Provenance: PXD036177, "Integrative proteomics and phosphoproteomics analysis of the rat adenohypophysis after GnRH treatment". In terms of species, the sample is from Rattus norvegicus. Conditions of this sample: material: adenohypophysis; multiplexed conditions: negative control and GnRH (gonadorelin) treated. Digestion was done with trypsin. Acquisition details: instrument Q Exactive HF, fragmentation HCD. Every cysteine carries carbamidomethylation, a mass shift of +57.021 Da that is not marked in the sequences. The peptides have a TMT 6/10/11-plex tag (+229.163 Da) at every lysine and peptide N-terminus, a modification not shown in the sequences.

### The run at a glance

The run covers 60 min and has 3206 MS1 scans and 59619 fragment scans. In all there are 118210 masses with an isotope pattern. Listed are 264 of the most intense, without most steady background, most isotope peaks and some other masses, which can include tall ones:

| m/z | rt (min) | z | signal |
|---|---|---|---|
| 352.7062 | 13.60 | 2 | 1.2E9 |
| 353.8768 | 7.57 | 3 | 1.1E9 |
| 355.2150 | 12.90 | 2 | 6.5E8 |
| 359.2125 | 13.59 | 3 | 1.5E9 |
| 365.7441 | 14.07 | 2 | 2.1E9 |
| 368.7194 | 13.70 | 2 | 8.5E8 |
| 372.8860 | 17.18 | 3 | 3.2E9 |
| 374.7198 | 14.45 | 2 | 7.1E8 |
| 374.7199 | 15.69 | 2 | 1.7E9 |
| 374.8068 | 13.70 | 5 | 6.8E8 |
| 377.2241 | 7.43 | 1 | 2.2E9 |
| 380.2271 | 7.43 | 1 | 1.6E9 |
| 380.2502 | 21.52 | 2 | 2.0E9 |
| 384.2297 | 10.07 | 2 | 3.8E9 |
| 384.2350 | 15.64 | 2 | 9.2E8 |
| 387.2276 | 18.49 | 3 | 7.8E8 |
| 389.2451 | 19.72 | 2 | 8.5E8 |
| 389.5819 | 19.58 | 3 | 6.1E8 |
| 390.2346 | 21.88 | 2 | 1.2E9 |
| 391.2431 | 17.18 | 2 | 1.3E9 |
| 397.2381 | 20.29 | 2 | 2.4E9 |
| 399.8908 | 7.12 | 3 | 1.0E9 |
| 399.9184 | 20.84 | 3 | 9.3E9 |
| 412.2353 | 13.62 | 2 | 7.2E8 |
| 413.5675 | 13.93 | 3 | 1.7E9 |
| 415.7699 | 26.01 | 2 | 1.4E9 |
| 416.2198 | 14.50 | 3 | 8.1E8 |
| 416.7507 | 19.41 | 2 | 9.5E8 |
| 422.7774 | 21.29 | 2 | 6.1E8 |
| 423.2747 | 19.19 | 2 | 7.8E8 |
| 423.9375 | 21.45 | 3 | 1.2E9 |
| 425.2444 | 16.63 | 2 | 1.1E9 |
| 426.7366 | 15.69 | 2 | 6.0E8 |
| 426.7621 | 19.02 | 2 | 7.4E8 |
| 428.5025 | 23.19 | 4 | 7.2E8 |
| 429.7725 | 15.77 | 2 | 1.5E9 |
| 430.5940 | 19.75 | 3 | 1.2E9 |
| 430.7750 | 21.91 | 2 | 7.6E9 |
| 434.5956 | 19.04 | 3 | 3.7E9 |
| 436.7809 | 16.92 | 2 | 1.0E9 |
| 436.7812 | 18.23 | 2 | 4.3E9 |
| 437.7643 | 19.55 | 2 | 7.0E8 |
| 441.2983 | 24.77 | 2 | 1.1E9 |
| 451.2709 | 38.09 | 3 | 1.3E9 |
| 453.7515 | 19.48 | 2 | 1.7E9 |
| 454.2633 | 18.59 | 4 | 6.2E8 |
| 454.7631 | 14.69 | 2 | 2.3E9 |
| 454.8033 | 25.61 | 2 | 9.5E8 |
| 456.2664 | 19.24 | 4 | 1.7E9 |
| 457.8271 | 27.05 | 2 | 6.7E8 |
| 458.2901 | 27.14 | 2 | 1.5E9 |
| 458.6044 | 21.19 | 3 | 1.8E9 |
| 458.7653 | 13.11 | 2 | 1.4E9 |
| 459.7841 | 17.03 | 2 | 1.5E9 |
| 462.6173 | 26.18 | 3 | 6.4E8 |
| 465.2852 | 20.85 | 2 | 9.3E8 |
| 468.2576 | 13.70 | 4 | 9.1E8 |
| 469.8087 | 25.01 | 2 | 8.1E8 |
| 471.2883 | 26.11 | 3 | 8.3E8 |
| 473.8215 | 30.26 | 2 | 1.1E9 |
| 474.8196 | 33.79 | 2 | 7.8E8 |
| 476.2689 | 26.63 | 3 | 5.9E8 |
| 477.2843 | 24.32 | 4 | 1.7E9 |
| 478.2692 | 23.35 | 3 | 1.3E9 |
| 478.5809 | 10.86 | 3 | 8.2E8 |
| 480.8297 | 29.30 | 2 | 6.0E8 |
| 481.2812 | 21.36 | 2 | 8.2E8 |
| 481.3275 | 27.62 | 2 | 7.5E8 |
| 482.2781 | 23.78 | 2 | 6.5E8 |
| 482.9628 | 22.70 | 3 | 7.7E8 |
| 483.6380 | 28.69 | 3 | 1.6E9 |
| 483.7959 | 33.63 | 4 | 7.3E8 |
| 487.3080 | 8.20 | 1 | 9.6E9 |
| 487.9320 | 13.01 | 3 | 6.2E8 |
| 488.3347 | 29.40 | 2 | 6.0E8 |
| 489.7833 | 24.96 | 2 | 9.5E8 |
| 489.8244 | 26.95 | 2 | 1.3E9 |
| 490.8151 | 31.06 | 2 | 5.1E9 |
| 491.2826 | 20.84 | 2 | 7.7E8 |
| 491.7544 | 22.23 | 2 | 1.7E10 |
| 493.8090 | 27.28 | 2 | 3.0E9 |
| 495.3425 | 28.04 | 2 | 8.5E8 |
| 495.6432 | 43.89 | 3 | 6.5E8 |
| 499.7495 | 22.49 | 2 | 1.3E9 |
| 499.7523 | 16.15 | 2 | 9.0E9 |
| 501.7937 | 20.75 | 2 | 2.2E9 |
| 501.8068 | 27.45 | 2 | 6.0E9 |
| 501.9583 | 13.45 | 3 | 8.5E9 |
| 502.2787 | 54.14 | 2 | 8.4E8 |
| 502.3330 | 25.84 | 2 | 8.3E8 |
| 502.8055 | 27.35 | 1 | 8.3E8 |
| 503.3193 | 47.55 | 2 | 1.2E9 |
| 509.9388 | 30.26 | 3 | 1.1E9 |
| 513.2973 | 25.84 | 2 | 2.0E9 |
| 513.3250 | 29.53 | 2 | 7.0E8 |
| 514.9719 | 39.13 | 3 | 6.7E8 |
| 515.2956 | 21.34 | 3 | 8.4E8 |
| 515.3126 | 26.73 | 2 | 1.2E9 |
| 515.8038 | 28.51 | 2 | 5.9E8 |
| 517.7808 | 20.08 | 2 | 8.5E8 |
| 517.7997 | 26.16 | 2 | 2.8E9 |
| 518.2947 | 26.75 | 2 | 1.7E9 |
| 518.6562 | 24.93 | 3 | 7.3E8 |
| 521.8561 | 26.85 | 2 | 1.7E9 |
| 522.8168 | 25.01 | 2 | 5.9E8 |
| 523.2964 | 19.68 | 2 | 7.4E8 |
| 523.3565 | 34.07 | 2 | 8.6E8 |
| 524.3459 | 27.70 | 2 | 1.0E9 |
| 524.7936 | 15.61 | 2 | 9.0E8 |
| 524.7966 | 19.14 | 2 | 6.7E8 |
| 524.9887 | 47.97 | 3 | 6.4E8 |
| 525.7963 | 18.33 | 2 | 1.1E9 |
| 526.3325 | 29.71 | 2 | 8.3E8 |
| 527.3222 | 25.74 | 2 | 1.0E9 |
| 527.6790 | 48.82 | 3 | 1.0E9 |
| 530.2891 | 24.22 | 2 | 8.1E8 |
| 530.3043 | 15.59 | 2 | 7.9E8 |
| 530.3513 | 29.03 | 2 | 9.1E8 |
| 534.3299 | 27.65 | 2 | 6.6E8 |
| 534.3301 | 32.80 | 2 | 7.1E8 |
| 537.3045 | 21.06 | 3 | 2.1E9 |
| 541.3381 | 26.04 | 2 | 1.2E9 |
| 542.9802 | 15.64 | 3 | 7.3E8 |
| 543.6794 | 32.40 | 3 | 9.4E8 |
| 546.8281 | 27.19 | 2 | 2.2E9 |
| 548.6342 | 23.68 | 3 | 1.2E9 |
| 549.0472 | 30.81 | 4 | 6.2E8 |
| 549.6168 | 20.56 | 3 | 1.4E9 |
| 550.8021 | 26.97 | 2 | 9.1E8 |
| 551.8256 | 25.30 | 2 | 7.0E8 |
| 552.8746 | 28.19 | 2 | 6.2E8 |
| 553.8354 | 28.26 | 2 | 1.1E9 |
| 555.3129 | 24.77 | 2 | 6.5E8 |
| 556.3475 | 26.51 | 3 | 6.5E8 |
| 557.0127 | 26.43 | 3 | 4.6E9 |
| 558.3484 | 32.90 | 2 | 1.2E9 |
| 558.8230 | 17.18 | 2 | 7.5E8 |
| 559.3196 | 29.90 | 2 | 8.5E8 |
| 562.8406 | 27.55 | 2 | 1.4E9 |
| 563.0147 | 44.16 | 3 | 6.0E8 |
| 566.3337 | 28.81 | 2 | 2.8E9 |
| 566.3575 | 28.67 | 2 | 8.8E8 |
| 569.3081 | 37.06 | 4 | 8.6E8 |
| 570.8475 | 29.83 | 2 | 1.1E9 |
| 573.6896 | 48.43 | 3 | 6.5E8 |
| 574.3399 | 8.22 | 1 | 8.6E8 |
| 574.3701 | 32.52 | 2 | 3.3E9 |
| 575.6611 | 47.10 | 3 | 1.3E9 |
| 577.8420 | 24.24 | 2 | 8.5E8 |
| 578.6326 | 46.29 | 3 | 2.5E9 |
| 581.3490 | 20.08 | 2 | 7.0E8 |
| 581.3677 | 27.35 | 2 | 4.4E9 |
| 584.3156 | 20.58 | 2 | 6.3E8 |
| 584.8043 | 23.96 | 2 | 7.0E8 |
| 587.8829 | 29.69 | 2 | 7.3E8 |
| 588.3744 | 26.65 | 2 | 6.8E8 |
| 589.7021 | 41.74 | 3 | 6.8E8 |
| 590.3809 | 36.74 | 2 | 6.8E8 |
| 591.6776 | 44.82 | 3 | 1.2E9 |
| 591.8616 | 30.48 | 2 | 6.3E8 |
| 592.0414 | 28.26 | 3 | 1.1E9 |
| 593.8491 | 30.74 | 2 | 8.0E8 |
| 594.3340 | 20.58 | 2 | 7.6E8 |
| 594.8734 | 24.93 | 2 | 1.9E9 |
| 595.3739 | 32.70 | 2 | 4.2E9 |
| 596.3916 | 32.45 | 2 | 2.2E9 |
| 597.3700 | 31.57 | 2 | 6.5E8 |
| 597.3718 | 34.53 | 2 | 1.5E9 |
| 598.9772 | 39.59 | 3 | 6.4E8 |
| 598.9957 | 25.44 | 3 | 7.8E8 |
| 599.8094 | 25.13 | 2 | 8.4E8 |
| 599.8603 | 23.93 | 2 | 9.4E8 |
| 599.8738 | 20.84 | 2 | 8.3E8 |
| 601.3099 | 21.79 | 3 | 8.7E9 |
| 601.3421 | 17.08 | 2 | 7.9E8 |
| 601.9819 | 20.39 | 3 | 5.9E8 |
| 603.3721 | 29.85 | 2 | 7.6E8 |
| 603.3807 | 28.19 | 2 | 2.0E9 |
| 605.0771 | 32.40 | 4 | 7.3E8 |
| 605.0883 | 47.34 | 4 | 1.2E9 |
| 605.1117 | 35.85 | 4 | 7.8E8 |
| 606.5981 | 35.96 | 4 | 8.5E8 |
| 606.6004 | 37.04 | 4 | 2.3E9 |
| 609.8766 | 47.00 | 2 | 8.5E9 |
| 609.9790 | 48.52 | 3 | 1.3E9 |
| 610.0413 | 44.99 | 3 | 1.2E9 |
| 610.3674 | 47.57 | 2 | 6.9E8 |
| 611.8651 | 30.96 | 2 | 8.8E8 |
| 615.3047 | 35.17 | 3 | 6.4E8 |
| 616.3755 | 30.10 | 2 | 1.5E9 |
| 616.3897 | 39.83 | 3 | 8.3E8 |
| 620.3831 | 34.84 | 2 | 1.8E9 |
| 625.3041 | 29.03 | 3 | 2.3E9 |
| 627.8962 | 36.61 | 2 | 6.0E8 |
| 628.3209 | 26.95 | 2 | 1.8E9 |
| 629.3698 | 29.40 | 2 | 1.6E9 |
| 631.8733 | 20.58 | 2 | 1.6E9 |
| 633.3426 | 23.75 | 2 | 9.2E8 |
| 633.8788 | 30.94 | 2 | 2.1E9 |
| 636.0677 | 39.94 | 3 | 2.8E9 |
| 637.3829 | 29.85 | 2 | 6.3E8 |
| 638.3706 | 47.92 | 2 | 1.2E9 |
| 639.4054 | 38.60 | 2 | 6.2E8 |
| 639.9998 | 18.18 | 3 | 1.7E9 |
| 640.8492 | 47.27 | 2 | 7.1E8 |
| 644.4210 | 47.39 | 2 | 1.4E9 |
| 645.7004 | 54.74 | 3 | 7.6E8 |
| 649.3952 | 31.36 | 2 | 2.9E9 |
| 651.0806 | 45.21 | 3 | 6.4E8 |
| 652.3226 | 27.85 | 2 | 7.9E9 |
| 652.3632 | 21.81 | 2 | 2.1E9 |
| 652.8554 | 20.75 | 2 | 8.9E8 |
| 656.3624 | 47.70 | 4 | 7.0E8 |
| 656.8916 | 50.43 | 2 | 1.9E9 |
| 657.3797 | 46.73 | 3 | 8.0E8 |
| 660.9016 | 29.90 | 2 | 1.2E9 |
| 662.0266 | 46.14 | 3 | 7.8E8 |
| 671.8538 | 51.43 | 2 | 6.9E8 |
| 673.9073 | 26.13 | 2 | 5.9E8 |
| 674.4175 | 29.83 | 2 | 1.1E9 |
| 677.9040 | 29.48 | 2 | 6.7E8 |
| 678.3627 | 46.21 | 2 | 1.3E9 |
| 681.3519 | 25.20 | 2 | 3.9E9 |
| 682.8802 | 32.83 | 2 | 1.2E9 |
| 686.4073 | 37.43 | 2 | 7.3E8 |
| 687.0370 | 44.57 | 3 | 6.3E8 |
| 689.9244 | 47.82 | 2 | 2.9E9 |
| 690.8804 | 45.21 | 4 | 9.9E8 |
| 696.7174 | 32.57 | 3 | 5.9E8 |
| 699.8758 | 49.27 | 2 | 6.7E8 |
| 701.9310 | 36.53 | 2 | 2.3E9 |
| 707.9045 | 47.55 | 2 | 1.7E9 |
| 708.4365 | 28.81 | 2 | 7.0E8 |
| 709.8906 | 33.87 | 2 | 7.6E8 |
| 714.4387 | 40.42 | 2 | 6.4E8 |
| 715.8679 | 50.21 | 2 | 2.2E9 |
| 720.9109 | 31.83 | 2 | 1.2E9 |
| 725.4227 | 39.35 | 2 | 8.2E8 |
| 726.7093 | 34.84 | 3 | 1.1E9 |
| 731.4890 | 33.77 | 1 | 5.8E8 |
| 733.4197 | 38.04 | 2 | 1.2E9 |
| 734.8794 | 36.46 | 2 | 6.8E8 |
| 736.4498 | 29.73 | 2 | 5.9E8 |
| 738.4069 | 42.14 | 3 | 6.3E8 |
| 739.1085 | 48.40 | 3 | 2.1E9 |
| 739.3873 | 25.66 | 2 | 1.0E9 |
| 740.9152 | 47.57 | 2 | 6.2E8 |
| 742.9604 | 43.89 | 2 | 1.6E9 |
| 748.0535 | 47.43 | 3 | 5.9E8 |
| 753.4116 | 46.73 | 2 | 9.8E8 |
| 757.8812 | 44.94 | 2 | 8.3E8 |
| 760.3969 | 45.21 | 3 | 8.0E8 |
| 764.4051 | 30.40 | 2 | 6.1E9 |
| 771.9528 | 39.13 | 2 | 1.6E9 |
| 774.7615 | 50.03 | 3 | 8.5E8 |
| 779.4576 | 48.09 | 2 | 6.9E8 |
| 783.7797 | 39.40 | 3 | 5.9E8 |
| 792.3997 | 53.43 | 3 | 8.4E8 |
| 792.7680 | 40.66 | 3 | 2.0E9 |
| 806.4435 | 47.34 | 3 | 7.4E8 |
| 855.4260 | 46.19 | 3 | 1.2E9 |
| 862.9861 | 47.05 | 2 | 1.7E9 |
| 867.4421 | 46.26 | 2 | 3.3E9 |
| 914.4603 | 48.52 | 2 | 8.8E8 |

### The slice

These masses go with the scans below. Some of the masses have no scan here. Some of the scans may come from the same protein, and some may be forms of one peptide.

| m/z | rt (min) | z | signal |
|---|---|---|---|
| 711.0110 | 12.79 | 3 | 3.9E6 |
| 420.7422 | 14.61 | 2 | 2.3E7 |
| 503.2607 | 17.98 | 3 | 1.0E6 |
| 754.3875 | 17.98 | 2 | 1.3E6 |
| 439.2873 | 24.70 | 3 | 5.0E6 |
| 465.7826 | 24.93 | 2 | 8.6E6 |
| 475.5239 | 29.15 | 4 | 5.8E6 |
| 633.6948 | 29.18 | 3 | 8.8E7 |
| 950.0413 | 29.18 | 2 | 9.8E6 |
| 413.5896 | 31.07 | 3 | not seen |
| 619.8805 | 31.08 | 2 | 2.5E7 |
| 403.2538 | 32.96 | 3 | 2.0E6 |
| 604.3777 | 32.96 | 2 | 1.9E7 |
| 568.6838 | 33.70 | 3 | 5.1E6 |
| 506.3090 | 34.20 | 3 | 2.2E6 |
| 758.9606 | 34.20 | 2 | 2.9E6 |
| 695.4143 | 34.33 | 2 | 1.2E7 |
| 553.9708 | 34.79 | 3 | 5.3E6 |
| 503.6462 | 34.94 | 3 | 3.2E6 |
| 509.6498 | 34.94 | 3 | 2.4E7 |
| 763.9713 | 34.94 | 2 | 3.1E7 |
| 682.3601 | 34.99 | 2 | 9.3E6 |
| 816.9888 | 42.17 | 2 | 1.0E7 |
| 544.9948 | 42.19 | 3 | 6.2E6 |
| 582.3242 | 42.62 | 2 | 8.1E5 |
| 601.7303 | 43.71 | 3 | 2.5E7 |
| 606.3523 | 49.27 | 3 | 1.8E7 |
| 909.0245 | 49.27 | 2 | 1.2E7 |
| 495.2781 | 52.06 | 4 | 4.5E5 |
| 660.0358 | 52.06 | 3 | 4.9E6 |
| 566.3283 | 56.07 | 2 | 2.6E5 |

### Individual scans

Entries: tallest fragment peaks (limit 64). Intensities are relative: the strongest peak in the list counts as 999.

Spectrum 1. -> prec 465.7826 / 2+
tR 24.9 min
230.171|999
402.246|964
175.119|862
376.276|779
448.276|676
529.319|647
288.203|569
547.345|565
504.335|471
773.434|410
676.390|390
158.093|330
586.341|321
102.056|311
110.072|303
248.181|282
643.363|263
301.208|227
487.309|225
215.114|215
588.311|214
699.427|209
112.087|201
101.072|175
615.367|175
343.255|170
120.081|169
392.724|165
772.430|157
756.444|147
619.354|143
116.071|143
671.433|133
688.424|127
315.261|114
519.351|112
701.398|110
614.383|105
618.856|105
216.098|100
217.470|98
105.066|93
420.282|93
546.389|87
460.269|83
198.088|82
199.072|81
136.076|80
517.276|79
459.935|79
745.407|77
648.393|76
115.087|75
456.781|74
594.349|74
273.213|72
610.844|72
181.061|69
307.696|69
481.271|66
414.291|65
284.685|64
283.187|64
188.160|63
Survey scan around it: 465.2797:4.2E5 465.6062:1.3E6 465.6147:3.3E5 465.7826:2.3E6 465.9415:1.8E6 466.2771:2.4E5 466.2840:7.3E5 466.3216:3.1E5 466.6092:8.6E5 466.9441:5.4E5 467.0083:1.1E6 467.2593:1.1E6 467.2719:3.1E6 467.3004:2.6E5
Fragment ions:
  175.119 y1+ +R
  402.246 y4+ +GLG
  517.276 y5+ +N[Deamidated]
  588.311 y6+ +A
  343.255 b1+ +L
  414.291 b2+ +A
  529.319 b3+ +N[Deamidated]
  586.341 b4+ +G
  699.427 b5+ +L
  756.444 b6+ +G
  158.093 y1-NH3+
  215.114 y2-NH3+
  315.261 a1+
  671.433 a5+
  456.781 precursor-H2O++
  112.087 imm. R-NH3
  230.171 whole tag
Candidate sequences:
1) LAN[Deamidated]GLGR (very strong)
Protein: Interferon regulatory factor 2 binding protein 1 (Irf2bp1, D4AAZ8)

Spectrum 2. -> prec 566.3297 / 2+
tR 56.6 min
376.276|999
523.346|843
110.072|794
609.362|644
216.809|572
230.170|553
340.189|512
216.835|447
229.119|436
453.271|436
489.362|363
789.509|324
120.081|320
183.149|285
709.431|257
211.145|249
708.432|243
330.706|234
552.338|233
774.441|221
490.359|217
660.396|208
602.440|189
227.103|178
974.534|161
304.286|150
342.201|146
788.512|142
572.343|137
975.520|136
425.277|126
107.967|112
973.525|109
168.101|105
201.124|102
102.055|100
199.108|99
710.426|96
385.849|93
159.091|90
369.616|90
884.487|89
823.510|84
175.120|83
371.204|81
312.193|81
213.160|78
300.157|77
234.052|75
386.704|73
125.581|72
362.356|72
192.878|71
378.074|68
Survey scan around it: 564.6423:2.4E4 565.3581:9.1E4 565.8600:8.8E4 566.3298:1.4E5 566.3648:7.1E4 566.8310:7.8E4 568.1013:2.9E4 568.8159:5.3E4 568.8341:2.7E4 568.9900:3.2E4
Fragment ions: -
Candidate sequences: unassigned

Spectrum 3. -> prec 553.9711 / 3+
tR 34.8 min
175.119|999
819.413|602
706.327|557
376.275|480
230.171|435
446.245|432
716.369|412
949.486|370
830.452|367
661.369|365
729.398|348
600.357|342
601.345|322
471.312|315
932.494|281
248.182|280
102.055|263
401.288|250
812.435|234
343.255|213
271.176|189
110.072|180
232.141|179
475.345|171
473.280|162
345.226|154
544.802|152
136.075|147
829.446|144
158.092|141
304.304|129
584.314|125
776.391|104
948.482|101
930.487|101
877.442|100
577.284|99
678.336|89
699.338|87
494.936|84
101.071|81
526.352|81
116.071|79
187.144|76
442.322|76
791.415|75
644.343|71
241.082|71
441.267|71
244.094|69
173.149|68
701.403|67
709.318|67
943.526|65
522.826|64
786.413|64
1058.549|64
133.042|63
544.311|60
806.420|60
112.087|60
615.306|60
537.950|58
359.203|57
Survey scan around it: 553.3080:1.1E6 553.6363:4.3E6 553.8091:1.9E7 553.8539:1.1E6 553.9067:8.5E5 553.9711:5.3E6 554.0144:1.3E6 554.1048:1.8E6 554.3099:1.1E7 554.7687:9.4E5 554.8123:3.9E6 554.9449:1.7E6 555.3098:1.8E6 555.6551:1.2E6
Fragment ions:
  175.119 y1+ +R
  232.141 y2+ +G
  345.226 y3+ +L
  473.280 y4+ +Q
  601.345 y5+ +Q
  716.369 y6+ +D
  829.446 y7+ +L
  930.487 y8+ +T
  343.255 b1+ +L
  471.312 b2+ +Q
  600.357 b3+ +E
  729.398 b4+ +E
  830.452 b5+ +T
  943.526 b6+ +L
  1058.549 b7+ +D
  158.092 y1-NH3+
  584.314 y5-NH3+
  699.338 y6-NH3+
  812.435 b5-H2O+
  701.403 a4+
  101.071 imm. Q
  102.055 imm. E
  112.087 imm. R-NH3
  230.171 whole tag
Candidate sequences:
1) LQEETLDQQLGR with an M+1 precursor (very strong)
Protein: NPC intracellular cholesterol transporter 1 (Npc1, G3V7K5)

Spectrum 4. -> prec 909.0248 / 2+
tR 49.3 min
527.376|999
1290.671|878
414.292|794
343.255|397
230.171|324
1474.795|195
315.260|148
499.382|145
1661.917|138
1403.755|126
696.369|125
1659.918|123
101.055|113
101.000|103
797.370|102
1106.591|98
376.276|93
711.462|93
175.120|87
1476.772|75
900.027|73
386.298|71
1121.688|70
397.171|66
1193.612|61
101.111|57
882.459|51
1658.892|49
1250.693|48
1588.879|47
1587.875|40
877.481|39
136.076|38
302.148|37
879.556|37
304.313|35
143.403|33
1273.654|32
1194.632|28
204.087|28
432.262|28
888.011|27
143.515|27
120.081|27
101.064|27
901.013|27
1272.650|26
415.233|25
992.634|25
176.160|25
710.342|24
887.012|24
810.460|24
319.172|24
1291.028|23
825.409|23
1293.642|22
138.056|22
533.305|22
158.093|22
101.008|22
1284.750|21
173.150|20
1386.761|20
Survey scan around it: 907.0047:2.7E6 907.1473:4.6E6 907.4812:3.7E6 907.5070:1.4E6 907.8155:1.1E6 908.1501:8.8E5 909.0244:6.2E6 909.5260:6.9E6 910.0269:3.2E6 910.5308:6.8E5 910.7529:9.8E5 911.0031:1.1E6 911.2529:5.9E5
Fragment ions:
  175.120 y1+ +R
  319.172 y3+ +GS
  432.262 y4+ +L
  533.305 y5+ +T
  696.369 y6+ +Y
  825.409 y7+ +E
  1106.591 y10+ +PAL
  1193.612 y11+ +S
  1290.671 y12+ +P
  1403.755 y13+ +L
  1474.795 y14+ +A
  343.255 b1+ +L
  414.292 b2+ +A
  527.376 b3+ +L
  711.462 b5+ +PS
  879.556 b7+ +PA
  992.634 b8+ +L
  1121.688 b9+ +E
  1284.750 b10+ +Y
  158.093 y1-NH3+
  302.148 y3-NH3+
  415.233 y4-NH3+
  1272.650 y12-H2O+
  1273.654 y12-NH3+
  315.260 a1+
  386.298 a2+
  499.382 a3+
  900.027 precursor-H2O++
  136.076 imm. Y
  230.171 whole tag
Candidate sequences:
1) LALPSPALEYTLGSR (very strong)
Protein: Interferon regulatory factor 2 binding protein 1 (Irf2bp1, D4AAZ8)

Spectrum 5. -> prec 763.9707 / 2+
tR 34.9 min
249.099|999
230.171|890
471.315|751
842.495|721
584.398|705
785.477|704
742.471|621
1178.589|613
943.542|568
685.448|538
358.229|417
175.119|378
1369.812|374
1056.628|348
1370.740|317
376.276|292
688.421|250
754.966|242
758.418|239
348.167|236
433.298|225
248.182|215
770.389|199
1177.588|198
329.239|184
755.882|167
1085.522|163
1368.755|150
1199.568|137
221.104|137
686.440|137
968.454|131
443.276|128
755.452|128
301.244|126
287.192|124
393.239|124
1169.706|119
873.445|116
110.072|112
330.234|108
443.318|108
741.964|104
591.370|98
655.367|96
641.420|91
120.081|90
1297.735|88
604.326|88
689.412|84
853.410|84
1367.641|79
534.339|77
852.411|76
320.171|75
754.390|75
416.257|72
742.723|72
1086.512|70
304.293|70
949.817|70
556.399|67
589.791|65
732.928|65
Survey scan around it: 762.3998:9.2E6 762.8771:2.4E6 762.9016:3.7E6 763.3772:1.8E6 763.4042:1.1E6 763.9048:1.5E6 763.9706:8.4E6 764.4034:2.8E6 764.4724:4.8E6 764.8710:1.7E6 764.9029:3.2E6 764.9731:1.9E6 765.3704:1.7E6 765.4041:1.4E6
Fragment ions:
  376.276 y1+ +K
  433.298 y2+ +G
  591.370 y4+ +GT
  688.421 y5+ +P
  785.477 y6+ +P
  393.239 y6++
  842.495 y7+ +G
  943.542 y8+ +T
  1056.628 y9+ +L
  1169.706 y10+ +I
  287.192 b1+ +G
  358.229 b2+ +A
  471.315 b3+ +I
  584.398 b4+ +L
  685.448 b5+ +T
  742.471 b6+ +G
  330.234 a2+
  443.318 a3+
  754.966 precursor-H2O++
  755.452 precursor-NH3++
  230.171 whole tag
Candidate sequences:
1) GAILTGPPGTGK (very strong)
Protein: AFG3 like matrix AAA peptidase subunit 2 (Afg3l2, F1LN92)
Probably mixed in: VNPDDVGGEALGR (2+, m/z 764.40): y1+ 175.119, b4+ 655.367, y8+ 758.418, b5+ 770.389, y9+ 873.445, y11+ 1085.522, y12+ 1199.568

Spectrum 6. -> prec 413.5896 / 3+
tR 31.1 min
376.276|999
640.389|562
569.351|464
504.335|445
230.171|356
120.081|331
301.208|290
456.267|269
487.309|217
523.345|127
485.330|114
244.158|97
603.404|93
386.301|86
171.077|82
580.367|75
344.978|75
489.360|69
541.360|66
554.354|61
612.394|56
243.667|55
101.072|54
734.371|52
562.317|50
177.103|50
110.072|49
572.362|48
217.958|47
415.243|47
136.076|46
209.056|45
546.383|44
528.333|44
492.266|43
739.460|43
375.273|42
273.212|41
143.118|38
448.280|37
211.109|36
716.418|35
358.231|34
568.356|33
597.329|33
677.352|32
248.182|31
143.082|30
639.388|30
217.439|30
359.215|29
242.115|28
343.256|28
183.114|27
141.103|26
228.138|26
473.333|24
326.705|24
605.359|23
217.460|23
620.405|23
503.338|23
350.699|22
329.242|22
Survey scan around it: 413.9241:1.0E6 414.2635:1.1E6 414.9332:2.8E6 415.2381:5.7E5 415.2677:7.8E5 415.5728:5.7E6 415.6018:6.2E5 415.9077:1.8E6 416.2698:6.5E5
Fragment ions:
  376.276 y1+ +K
  523.345 y2+ +F
  580.367 y3+ +G
  301.208 b1+ +A
  485.330 b3+ +LA
  572.362 b4+ +S
  716.418 b6+ +SG
  554.354 b4-H2O+
  273.212 a1+
  386.301 a2+
  120.081 imm. F
  230.171 whole tag
Candidate sequences:
1) ALASSGFK (very strong)
Protein: Interferon regulatory factor 2 binding protein 1 (Irf2bp1, D4AAZ8)

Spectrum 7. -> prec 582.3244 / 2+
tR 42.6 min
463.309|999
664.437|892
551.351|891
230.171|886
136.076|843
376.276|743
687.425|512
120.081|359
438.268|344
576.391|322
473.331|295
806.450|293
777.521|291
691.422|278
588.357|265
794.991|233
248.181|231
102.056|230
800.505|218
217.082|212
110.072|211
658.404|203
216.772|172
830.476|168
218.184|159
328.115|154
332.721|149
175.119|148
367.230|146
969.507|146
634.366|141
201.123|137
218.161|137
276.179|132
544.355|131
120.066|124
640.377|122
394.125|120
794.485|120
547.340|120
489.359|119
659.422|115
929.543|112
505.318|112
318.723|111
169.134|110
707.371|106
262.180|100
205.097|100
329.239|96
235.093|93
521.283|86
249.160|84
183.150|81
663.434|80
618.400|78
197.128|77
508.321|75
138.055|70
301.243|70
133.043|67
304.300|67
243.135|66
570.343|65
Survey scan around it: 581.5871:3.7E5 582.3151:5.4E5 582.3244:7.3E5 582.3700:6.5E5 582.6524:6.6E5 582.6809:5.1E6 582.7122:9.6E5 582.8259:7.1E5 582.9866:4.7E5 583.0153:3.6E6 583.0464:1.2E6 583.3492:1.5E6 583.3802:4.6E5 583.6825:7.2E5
Fragment ions:
  120.066 y1+ +T
  235.093 y2+ +D
  588.357 b4+
  687.425 b5+ +V
  800.505 b6+ +L
  929.543 b7+ +E
  102.056 y1-H2O+
  217.082 y2-H2O+
  570.343 b4-H2O+
  473.331 a3+
  230.171 whole tag
Candidate sequences:
1) LTGSVLEDT (moderate)
Protein: Polyadenylate-binding protein-interacting protein 1 (Paip1, A0A0G2JVP5), if the peptide is right

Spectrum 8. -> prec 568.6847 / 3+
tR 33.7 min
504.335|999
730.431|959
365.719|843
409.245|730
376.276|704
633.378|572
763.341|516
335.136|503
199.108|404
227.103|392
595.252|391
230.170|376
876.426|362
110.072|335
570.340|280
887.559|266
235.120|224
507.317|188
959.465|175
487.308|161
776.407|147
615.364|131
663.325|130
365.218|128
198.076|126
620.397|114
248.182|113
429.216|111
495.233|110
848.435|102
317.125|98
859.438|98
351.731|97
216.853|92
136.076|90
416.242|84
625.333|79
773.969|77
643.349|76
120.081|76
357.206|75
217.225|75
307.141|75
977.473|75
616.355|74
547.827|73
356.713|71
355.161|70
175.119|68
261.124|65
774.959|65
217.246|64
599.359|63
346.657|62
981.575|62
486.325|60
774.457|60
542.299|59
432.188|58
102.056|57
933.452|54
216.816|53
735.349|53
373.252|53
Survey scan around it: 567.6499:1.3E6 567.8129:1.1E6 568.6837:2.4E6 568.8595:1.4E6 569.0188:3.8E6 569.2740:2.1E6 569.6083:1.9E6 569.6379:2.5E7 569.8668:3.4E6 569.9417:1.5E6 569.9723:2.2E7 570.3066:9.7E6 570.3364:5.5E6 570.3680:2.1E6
Fragment ions:
  376.276 y1+ +K
  507.317 y2+ +M
  620.397 y3+ +I
  887.559 y6+ +PGI
  351.731 b2++ +KD
  409.245 b3++ +D
  230.170 whole tag
Candidate sequences:
1) KDDPGIIMK (very strong)
Protein: FGFR1 oncogene partner 2 homolog (Fgfr1op2, Q6TA25)

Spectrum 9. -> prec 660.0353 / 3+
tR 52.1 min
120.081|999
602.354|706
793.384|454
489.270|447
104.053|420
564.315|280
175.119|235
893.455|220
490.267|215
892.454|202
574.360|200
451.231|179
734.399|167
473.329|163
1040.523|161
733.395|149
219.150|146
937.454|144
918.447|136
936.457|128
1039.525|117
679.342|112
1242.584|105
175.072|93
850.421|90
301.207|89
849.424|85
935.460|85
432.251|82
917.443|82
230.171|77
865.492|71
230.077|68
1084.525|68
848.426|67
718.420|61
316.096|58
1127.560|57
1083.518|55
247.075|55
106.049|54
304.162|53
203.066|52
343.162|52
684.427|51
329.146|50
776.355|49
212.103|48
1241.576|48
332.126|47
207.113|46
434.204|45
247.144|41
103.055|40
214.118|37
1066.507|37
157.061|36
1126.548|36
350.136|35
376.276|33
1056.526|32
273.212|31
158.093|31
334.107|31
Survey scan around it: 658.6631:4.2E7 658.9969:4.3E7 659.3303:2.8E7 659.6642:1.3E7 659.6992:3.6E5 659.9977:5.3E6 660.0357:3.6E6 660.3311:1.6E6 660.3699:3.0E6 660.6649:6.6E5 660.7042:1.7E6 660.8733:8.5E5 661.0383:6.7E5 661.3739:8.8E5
Fragment ions:
  376.276 y1+ +K
  473.329 y2+ +P
  684.427 y4+ +PN
  718.420 b4+
  865.492 b5+ +F
  104.053 imm. M
  120.081 imm. F
  230.171 whole tag
Candidate sequences:
1) FLPMFLSDNPNPK (strong)
Protein: NPC intracellular cholesterol transporter 1 (Npc1, G3V7K5)

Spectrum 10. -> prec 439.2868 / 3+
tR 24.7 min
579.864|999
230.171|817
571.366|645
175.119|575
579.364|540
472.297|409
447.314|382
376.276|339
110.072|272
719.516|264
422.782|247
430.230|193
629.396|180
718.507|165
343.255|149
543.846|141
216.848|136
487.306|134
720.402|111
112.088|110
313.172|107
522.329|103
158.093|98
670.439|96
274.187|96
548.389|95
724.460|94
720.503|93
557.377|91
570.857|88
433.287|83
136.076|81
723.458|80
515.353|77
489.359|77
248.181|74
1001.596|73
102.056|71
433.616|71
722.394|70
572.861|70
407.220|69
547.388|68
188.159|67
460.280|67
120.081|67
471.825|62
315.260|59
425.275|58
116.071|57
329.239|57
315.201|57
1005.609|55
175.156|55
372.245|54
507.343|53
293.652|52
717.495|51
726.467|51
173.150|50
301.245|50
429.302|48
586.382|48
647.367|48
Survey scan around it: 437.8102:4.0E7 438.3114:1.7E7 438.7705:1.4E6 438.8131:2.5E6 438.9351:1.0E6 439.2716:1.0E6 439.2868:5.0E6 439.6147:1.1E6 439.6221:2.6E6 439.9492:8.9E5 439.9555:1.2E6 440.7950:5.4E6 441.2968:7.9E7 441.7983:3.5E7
Fragment ions:
  376.276 y1+ +K
  422.782 y5++
  487.306 y6++ +E
  343.255 b1+ +I
  472.297 b2+ +E
  571.366 b3+ +V
  670.439 b4+ +V
  515.353 y2-NH3+
  629.396 y3-NH3+
  315.201 y3-NH3++
  315.260 a1+
  433.287 precursor-H2O+++
  433.616 precursor-NH3+++
  102.056 imm. E
  112.088 imm. R-NH3
  230.171 whole tag
Candidate sequences:
1) IEVVNRK (weak)
2) LEVVNKR (very weak)
More than one sequence is compatible with the scan.

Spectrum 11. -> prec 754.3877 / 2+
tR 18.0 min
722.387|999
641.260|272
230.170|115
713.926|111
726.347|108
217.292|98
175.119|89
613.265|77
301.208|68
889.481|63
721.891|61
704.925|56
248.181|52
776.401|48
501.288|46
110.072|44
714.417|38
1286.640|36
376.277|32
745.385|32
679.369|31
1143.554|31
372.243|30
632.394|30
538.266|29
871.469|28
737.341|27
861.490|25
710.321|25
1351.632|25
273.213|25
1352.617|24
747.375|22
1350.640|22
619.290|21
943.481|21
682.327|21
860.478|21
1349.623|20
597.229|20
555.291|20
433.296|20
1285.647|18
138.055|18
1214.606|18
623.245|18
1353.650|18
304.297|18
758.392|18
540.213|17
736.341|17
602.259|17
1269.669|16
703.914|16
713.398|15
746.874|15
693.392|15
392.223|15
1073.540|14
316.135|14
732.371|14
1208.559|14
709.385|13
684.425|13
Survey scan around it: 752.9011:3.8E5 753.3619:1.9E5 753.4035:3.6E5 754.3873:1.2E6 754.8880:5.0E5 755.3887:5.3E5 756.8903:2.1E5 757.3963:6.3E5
Fragment ions:
  175.119 y1+ +R
  619.290 y5+
  732.371 y6+ +I
  301.208 b1+ +A
  372.243 b2+ +A
  501.288 b3+ +E
  776.401 b6+ +TSS
  889.481 b7+ +I
  555.291 y5-CH4SO+
  602.259 y5-NH3+
  943.481 y9-CH4SO+
  758.392 b6-H2O+
  871.469 b7-H2O+
  273.213 a1+
  861.490 a7+
  722.387 precursor-CH4SO++
  745.385 precursor-H2O++
  230.170 whole tag
Candidate sequences:
1) AAETSSIPAM[Oxidation]ER (very strong)
Protein: Acyl-CoA dehydrogenase family, member 10 (Acad10, A0ABZ3NNP8)

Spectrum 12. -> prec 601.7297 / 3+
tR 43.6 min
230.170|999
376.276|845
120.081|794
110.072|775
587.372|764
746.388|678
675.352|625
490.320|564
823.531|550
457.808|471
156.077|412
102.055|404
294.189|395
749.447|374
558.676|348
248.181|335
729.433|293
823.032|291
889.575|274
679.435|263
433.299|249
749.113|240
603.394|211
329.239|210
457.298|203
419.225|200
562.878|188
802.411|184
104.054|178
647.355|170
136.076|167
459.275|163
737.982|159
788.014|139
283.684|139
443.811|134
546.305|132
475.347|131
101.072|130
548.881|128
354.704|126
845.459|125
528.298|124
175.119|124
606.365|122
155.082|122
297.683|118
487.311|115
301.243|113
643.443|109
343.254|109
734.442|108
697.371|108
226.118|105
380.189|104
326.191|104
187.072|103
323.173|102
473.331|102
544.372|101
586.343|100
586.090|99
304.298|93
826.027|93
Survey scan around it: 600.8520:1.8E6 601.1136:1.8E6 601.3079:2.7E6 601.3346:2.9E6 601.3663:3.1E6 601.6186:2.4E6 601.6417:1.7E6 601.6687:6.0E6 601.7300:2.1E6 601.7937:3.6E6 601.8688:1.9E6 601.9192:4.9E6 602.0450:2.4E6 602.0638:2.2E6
Fragment ions:
  376.276 y1+ +K
  475.347 y2+ +V
  679.435 y4+ +GF
  889.575 y6+ +PL
  737.982 y9++ +VKE
  329.239 b1+ +V
  457.808 b4++ +VKE
  562.878 b6++ +PL
  301.243 a1+
  102.055 imm. E
  120.081 imm. F
  230.170 whole tag
Candidate sequences:
1) VVKEPLGFVK (very strong)
Protein: Synaptophysin (Syp, P07825)

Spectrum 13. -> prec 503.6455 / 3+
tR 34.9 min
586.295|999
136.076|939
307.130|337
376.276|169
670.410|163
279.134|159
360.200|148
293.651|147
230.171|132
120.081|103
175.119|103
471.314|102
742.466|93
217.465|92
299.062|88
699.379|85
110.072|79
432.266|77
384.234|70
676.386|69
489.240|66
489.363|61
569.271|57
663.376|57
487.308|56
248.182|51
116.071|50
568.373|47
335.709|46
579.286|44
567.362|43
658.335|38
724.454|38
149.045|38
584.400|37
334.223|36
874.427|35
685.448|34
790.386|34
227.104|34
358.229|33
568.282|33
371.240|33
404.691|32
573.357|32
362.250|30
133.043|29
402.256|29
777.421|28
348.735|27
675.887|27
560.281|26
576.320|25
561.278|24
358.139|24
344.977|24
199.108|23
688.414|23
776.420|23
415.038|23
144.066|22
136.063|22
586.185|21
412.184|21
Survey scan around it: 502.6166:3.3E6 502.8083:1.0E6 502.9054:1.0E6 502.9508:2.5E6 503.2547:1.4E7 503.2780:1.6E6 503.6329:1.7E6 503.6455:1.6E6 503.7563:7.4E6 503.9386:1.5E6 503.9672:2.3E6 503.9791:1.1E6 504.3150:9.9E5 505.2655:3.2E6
Fragment ions:
  376.276 y1+ +K
  573.357 y4+ +GT[Dehydrated]G
  670.410 y5+ +P
  335.709 y5++
  384.234 y6++ +P
  358.229 b2+ +GA
  471.314 b3+ +I
  584.400 b4+ +L
  685.448 b5+ +T
  742.466 b6+ +G
  724.454 b6-H2O+
  230.171 whole tag
Candidate sequences:
1) GAILTGPPGT[Dehydrated]GK (weak)
Protein: AFG3 like matrix AAA peptidase subunit 2 (Afg3l2, F1LN92), if the peptide is right

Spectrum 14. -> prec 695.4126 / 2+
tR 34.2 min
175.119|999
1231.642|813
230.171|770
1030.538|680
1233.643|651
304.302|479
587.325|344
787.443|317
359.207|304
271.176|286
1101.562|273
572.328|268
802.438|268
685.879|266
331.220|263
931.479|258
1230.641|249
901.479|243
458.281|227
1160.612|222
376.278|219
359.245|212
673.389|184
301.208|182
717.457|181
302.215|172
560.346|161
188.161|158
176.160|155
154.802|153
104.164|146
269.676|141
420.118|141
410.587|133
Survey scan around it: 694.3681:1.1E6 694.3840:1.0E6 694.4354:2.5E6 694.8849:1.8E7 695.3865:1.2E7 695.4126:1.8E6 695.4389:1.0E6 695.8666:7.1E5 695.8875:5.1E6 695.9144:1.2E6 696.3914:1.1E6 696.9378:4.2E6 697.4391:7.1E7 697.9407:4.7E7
Fragment ions: -
Candidate sequences: none found
Some peaks fit a peptide that may have been co-isolated: EVESLNEALR (2+, m/z 694.89): y1+ 175.119, b2+ 458.281, b3+ 587.325, b5+ 787.443, y7+ 802.438, b6+ 901.479, y8+ 931.479, b8+ 1101.562

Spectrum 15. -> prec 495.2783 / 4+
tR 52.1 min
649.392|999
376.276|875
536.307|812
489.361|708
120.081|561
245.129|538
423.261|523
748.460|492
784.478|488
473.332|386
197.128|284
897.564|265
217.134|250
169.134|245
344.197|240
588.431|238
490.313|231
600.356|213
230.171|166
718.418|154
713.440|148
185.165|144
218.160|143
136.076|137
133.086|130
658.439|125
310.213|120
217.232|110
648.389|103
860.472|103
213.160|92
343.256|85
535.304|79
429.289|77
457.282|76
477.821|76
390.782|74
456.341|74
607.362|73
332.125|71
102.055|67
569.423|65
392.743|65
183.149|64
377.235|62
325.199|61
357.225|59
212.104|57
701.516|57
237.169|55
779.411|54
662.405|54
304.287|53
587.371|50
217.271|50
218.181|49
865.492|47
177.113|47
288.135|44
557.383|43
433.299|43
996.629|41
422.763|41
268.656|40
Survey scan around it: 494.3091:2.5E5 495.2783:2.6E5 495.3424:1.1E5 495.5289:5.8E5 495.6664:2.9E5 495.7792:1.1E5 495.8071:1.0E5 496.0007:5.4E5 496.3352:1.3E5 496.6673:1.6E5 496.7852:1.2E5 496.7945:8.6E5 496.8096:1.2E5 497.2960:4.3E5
The same neutral mass as scan 9, at another charge and at about the same time. Recurring here: scan 9's b4+, b5+, y1+ and y2+.
Fragment ions:
  376.276 y1+ +K
  473.332 y2+ +P
  237.169 y2++
  377.235 b1+ +F
  490.313 b2+ +L
  587.371 b3+ +P
  718.418 b4+ +M
  865.492 b5+ +F
  120.081 imm. F
  230.171 whole tag
Candidate sequences:
1) FLPMFLSDNPNPK (very strong)
Protein: NPC intracellular cholesterol transporter 1 (Npc1, G3V7K5)
Probably mixed in: LQELALVLK (3+, m/z 495.67): y2+ 489.361, y3+ 588.431, b3+ 600.356, y4+ 701.516, b4+ 713.440, b5+ 784.478, b6+ 897.564, b7+ 996.629

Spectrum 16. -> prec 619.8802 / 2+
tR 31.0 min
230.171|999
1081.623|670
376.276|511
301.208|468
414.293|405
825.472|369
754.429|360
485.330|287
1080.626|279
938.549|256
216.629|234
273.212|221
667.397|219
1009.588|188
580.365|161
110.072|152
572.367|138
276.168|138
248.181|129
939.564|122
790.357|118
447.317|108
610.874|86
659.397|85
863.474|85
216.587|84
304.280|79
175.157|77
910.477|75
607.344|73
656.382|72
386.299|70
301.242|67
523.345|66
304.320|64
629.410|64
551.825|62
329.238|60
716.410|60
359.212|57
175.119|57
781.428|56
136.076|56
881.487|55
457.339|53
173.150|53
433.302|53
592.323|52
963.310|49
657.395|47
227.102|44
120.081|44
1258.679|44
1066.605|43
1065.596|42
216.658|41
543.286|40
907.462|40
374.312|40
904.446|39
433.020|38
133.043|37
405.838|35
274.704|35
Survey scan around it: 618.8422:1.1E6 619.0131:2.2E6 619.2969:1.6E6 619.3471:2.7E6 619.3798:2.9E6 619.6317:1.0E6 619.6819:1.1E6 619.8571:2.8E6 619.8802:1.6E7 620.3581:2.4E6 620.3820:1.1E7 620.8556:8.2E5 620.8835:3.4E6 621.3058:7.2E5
Same neutral mass as scan 6, at another charge and at about the same time. Shared peaks include scan 6's b1+, b3+, b4+, b6+, y1+, y2+ and y3+.
Fragment ions:
  376.276 y1+ +K
  523.345 y2+ +F
  580.365 y3+ +G
  667.397 y4+ +S
  754.429 y5+ +S
  825.472 y6+ +A
  938.549 y7+ +L
  301.208 b1+ +A
  414.293 b2+ +L
  485.330 b3+ +A
  572.367 b4+ +S
  659.397 b5+ +S
  716.410 b6+ +G
  863.474 b7+ +F
  273.212 a1+
  386.299 a2+
  457.339 a3+
  610.874 precursor-H2O++
  120.081 imm. F
  230.171 whole tag
Candidate sequences:
1) ALASSGFK (very strong)
Protein: Interferon regulatory factor 2 binding protein 1 (Irf2bp1, D4AAZ8)

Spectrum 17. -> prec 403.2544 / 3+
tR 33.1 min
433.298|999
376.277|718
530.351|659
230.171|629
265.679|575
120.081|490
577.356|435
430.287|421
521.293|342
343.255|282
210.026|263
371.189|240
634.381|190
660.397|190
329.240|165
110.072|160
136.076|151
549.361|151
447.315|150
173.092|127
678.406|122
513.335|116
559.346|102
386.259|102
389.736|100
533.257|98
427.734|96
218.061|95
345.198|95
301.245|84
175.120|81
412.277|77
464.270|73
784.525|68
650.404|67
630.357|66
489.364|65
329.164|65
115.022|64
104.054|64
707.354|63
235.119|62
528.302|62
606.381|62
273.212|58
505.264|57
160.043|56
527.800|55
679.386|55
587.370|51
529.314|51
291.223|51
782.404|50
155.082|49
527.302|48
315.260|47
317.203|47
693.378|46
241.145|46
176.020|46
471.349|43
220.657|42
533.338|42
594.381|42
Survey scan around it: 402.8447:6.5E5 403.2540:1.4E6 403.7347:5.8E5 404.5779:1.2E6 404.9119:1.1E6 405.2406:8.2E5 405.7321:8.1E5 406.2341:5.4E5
Fragment ions:
  376.277 y1+ +K
  433.298 y2+ +G
  530.351 y3+ +P
  265.679 y3++
  389.736 y5++ +FT
  329.240 b1+ +V
  430.287 b2+ +T
  577.356 b3+ +F
  678.406 b4+ +T
  412.277 b2-H2O+
  559.346 b3-H2O+
  660.397 b4-H2O+
  301.245 a1+
  549.361 a3+
  650.404 a4+
  155.082 int PG
  120.081 imm. F
  230.171 whole tag
Candidate sequences:
1) VTFTPGK (very strong)
Protein: AFG3 like matrix AAA peptidase subunit 2 (Afg3l2, F1LN92)

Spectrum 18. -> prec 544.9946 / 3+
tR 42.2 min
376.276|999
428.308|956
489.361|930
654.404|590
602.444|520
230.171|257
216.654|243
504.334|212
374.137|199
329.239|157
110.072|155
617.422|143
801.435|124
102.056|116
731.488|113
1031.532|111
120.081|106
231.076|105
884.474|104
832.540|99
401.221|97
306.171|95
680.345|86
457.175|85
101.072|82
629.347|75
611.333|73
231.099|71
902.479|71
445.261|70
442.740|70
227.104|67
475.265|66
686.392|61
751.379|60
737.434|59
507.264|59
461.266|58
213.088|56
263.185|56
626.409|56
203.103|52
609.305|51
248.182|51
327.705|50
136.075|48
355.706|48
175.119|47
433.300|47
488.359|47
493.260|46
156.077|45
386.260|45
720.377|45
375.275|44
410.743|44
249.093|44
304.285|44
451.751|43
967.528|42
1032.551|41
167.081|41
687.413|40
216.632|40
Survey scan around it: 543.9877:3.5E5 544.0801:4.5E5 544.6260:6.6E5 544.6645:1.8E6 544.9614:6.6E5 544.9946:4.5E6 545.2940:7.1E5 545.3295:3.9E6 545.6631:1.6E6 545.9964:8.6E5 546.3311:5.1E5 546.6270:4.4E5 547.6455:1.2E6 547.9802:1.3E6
Fragment ions:
  376.276 y1+ +K
  489.361 y2+ +L
  602.444 y3+ +I
  731.488 y4+ +E
  832.540 y5+ +T
  329.239 b1+ +V
  428.308 b2+ +V
  654.404 b4+ +PE
  801.435 b5+ +M[Oxidation]
  902.479 b6+ +T
  1031.532 b7+ +E
  884.474 b6-H2O+
  967.528 b7-CH4SO+
  626.409 a4+
  203.103 int TE-CO
  213.088 int TE-H2O
  227.104 int PE
  231.099 int TE
  249.093 int M[Oxidation]T
  374.137 int PEM[Oxidation]
  102.056 imm. E
  230.171 whole tag
Candidate sequences:
1) VVPEM[Oxidation]TEILK (very strong)
Protein: Electron transfer flavoprotein subunit alpha, mitochondrial (Etfa, P13803)

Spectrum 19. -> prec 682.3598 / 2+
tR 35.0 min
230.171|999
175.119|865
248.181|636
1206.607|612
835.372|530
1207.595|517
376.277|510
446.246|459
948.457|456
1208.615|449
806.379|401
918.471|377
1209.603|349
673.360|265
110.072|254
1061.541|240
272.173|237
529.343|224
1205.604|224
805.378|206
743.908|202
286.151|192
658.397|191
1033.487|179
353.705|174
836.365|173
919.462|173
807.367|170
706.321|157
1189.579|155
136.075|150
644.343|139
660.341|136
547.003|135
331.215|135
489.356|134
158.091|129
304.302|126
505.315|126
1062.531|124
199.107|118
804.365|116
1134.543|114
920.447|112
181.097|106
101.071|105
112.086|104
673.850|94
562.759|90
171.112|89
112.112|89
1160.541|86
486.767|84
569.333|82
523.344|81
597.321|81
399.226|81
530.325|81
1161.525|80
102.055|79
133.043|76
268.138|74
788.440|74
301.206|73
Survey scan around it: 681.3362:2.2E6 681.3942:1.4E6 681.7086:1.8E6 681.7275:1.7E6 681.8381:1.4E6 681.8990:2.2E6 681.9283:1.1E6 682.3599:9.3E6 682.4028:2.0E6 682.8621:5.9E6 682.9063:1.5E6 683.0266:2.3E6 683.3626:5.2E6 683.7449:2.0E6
Fragment ions:
  175.119 y1+ +R
  529.343 y4+ +IIQ
  658.397 y5+ +E
  918.471 y7+ +ME
  1033.487 y8+ +D
  331.215 b1+ +T
  446.246 b2+ +D
  706.321 b4+ +ME
  835.372 b5+ +E
  948.457 b6+ +I
  1061.541 b7+ +I
  1189.579 b8+ +Q
  158.091 y1-NH3+
  286.151 y2-NH3+
  673.360 precursor-H2O++
  673.850 precursor-NH3++
  101.071 imm. Q
  102.055 imm. E
  112.086 imm. R-NH3
  230.171 whole tag
Candidate sequences:
1) TDMEEIIQR (very strong)
Protein: Polyadenylate-binding protein-interacting protein 1 (Paip1, A0A0G2JVP5)

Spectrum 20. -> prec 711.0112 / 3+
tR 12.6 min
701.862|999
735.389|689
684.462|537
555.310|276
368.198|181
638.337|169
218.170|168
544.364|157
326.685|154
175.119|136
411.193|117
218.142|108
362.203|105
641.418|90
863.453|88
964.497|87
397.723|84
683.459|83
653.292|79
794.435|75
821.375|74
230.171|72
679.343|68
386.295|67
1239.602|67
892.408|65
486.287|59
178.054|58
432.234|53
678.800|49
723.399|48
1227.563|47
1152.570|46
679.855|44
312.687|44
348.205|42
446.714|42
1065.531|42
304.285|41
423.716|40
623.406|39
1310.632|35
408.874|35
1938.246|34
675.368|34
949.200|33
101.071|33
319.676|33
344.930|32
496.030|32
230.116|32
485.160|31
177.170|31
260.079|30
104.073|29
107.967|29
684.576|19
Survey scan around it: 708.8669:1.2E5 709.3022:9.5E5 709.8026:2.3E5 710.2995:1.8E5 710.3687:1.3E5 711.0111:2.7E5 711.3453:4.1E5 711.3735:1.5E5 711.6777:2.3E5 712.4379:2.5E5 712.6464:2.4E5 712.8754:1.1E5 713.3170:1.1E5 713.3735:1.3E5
Fragment ions:
  175.119 y1+ +R
  638.337 y5+
  319.676 y5++
  735.389 y6+ +P
  368.198 y6++
  863.453 y7+ +Q
  432.234 y7++
  964.497 y8+ +T
  1065.531 y9+ +T
  1152.570 y10+ +S
  1239.602 y11+ +S
  1310.632 y12+ +A
  486.287 b4+
  653.292 b5+ +S[Phospho]
  821.375 b7+ +PA
  892.408 b8+ +A
  423.716 y7-NH3++
  555.310 b5-H3PO4+
  723.399 b7-H3PO4+
  794.435 b8-H3PO4+
  230.116 int AAS
  101.071 imm. Q
  230.171 whole tag
Candidate sequences:
1) AGGAS[Phospho]PAASSTTQPPTQHR (very strong)
Protein: Interferon regulatory factor 2 binding protein 1 (Irf2bp1, D4AAZ8)

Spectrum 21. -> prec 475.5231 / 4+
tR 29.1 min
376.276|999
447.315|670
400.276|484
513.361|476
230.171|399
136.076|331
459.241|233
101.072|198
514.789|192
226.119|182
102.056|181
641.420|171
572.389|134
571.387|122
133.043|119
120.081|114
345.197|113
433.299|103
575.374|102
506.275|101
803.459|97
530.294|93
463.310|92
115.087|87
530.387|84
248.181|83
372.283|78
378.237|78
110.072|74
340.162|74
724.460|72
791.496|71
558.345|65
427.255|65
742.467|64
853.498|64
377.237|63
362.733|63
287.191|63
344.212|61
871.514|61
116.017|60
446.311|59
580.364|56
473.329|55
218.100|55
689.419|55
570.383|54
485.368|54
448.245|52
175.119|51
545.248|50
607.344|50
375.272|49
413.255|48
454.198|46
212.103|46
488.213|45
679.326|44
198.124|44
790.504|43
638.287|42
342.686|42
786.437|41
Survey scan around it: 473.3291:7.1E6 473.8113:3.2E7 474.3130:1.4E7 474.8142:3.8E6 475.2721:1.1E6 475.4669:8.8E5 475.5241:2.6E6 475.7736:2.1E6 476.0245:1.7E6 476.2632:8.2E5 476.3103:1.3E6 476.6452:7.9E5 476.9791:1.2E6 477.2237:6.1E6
Fragment ions:
  376.276 y1+ +K
  447.315 y2+ +A
  575.374 y3+ +Q
  689.419 y4+ +N
  803.459 y5+ +N
  514.789 y7++ +PQ
  287.191 b1+ +G
  400.276 b2+ +L
  513.361 b3+ +L
  641.420 b4+ +Q
  742.467 b5+ +T
  871.514 b6+ +E
  558.345 y3-NH3+
  786.437 y5-NH3+
  506.275 y7-NH3++
  724.460 b5-H2O+
  853.498 b6-H2O+
  372.283 a2+
  485.368 a3+
  198.124 int PQ-CO
  226.119 int PQ
  340.162 int PQN
  101.072 imm. Q
  102.056 imm. E
  230.171 whole tag
Candidate sequences:
1) GLLQTEPQNNQAK (very strong)
Protein: Mitochondrial fission 1 protein (Fis1, P84817)

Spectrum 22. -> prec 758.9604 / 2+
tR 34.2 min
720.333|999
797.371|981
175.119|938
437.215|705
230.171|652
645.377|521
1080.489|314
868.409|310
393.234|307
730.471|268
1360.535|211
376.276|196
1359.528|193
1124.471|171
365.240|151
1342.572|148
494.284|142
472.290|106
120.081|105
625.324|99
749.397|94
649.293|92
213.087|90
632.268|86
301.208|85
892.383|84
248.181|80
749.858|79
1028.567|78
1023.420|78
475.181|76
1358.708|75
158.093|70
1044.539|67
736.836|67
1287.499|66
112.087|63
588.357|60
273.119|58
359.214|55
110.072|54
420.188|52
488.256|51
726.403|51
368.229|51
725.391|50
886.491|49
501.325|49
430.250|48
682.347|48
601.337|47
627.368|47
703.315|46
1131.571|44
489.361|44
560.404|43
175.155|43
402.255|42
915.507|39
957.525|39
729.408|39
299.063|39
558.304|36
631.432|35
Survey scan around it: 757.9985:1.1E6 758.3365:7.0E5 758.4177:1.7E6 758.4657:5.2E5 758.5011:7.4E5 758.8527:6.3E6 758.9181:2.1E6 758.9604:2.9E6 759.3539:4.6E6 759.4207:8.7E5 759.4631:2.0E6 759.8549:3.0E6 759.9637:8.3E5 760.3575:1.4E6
Fragment ions:
  376.276 y1+ +K
  489.361 y2+ +I
  560.404 y3+ +A
  631.432 y4+ +A
  301.208 b1+ +A
  430.250 b2+ +E
  558.304 b3+ +Q
  886.491 b6+ +SLQ
  957.525 b7+ +A
  1028.567 b8+ +A
  402.255 a2+
  230.171 whole tag
Candidate sequences:
1) AEQSLQAAIK (strong)
Protein: Signal peptide, CUB and EGF-like domain-containing protein 1 (Scube1, F1M987)
Probably mixed in: YTMGDAPDFDR (2+, m/z 758.85): y1+ 175.119, y3+ 437.215, b2+ 494.284, b3+ 625.324, y5+ 649.293, b4+ 682.347, y6+ 720.333, b5+ 797.371, b6+ 868.409, y8+ 892.383, y9+ 1023.420, b8+ 1080.489, y10+ 1124.471

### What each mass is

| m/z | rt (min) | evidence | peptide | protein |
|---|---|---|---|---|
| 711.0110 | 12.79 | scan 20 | AGGAS[Phospho]PAASSTTQPPTQHR | Irf2bp1 |
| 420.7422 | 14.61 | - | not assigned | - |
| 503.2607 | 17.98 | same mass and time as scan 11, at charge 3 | AAETSSIPAM[Oxidation]ER | Acad10 |
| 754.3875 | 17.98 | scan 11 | AAETSSIPAM[Oxidation]ER | Acad10 |
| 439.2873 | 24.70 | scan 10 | IEVVNRK (only a guess) | - |
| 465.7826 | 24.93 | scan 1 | LAN[Deamidated]GLGR | Irf2bp1 |
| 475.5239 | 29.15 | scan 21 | GLLQTEPQNNQAK | Fis1 |
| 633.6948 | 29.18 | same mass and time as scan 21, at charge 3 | GLLQTEPQNNQAK | Fis1 |
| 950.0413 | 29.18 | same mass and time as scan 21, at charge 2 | GLLQTEPQNNQAK | Fis1 |
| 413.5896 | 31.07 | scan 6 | ALASSGFK | Irf2bp1 |
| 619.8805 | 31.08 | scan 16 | ALASSGFK | Irf2bp1 |
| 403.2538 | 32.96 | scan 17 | VTFTPGK | Afg3l2 |
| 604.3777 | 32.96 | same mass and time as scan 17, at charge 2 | VTFTPGK | Afg3l2 |
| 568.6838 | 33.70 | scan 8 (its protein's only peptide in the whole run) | KDDPGIIMK | Fgfr1op2 (rests on one peptide) |
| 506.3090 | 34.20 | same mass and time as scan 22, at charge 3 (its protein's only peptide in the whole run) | AEQSLQAAIK | Scube1 (rests on one peptide) |
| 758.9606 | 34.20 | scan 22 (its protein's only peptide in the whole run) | AEQSLQAAIK | Scube1 (rests on one peptide) |
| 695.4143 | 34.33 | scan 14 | not assigned | - |
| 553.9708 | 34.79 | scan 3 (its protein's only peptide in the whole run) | LQEETLDQQLGR with an M+1 precursor | Npc1 (rests on one peptide) |
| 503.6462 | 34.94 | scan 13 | GAILTGPPGT[Dehydrated]GK (only a guess) | Afg3l2, if the peptide is right |
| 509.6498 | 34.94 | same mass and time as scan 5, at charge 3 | GAILTGPPGTGK | Afg3l2 |
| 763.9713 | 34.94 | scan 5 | GAILTGPPGTGK | Afg3l2 |
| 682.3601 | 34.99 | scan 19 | TDMEEIIQR | Paip1 |
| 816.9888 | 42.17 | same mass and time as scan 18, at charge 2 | VVPEM[Oxidation]TEILK | Etfa |
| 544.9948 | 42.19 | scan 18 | VVPEM[Oxidation]TEILK | Etfa |
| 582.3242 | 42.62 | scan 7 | LTGSVLEDT (uncertain) | Paip1, if the peptide is right |
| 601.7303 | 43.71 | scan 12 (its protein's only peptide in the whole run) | VVKEPLGFVK | Syp (rests on one peptide) |
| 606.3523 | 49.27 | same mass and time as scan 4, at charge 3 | LALPSPALEYTLGSR | Irf2bp1 |
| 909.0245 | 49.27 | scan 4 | LALPSPALEYTLGSR | Irf2bp1 |
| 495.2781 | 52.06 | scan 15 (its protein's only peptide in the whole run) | FLPMFLSDNPNPK | Npc1 (rests on one peptide) |
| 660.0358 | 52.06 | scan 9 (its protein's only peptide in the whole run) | FLPMFLSDNPNPK | Npc1 (rests on one peptide) |
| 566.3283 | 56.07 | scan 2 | not assigned | - |

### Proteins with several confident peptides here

- Scans 1, 4, 6, 16 and 20: 4 peptides of Interferon regulatory factor 2 binding protein 1 (Irf2bp1, D4AAZ8). These scans cover residues 121-142, 307-314 and 449-467 of its 584 residues.
- Scans 3, 9 and 15: 2 peptides of NPC intracellular cholesterol transporter 1 (Npc1, G3V7K5). These scans cover residues 716-727 and 999-1011 of its 1278 residues.
- Scans 5 and 17: 2 peptides of AFG3 like matrix AAA peptidase subunit 2 (Afg3l2, F1LN92). These scans cover residues 197-203 and 342-353 of its 802 residues. Scan 13 may belong here too.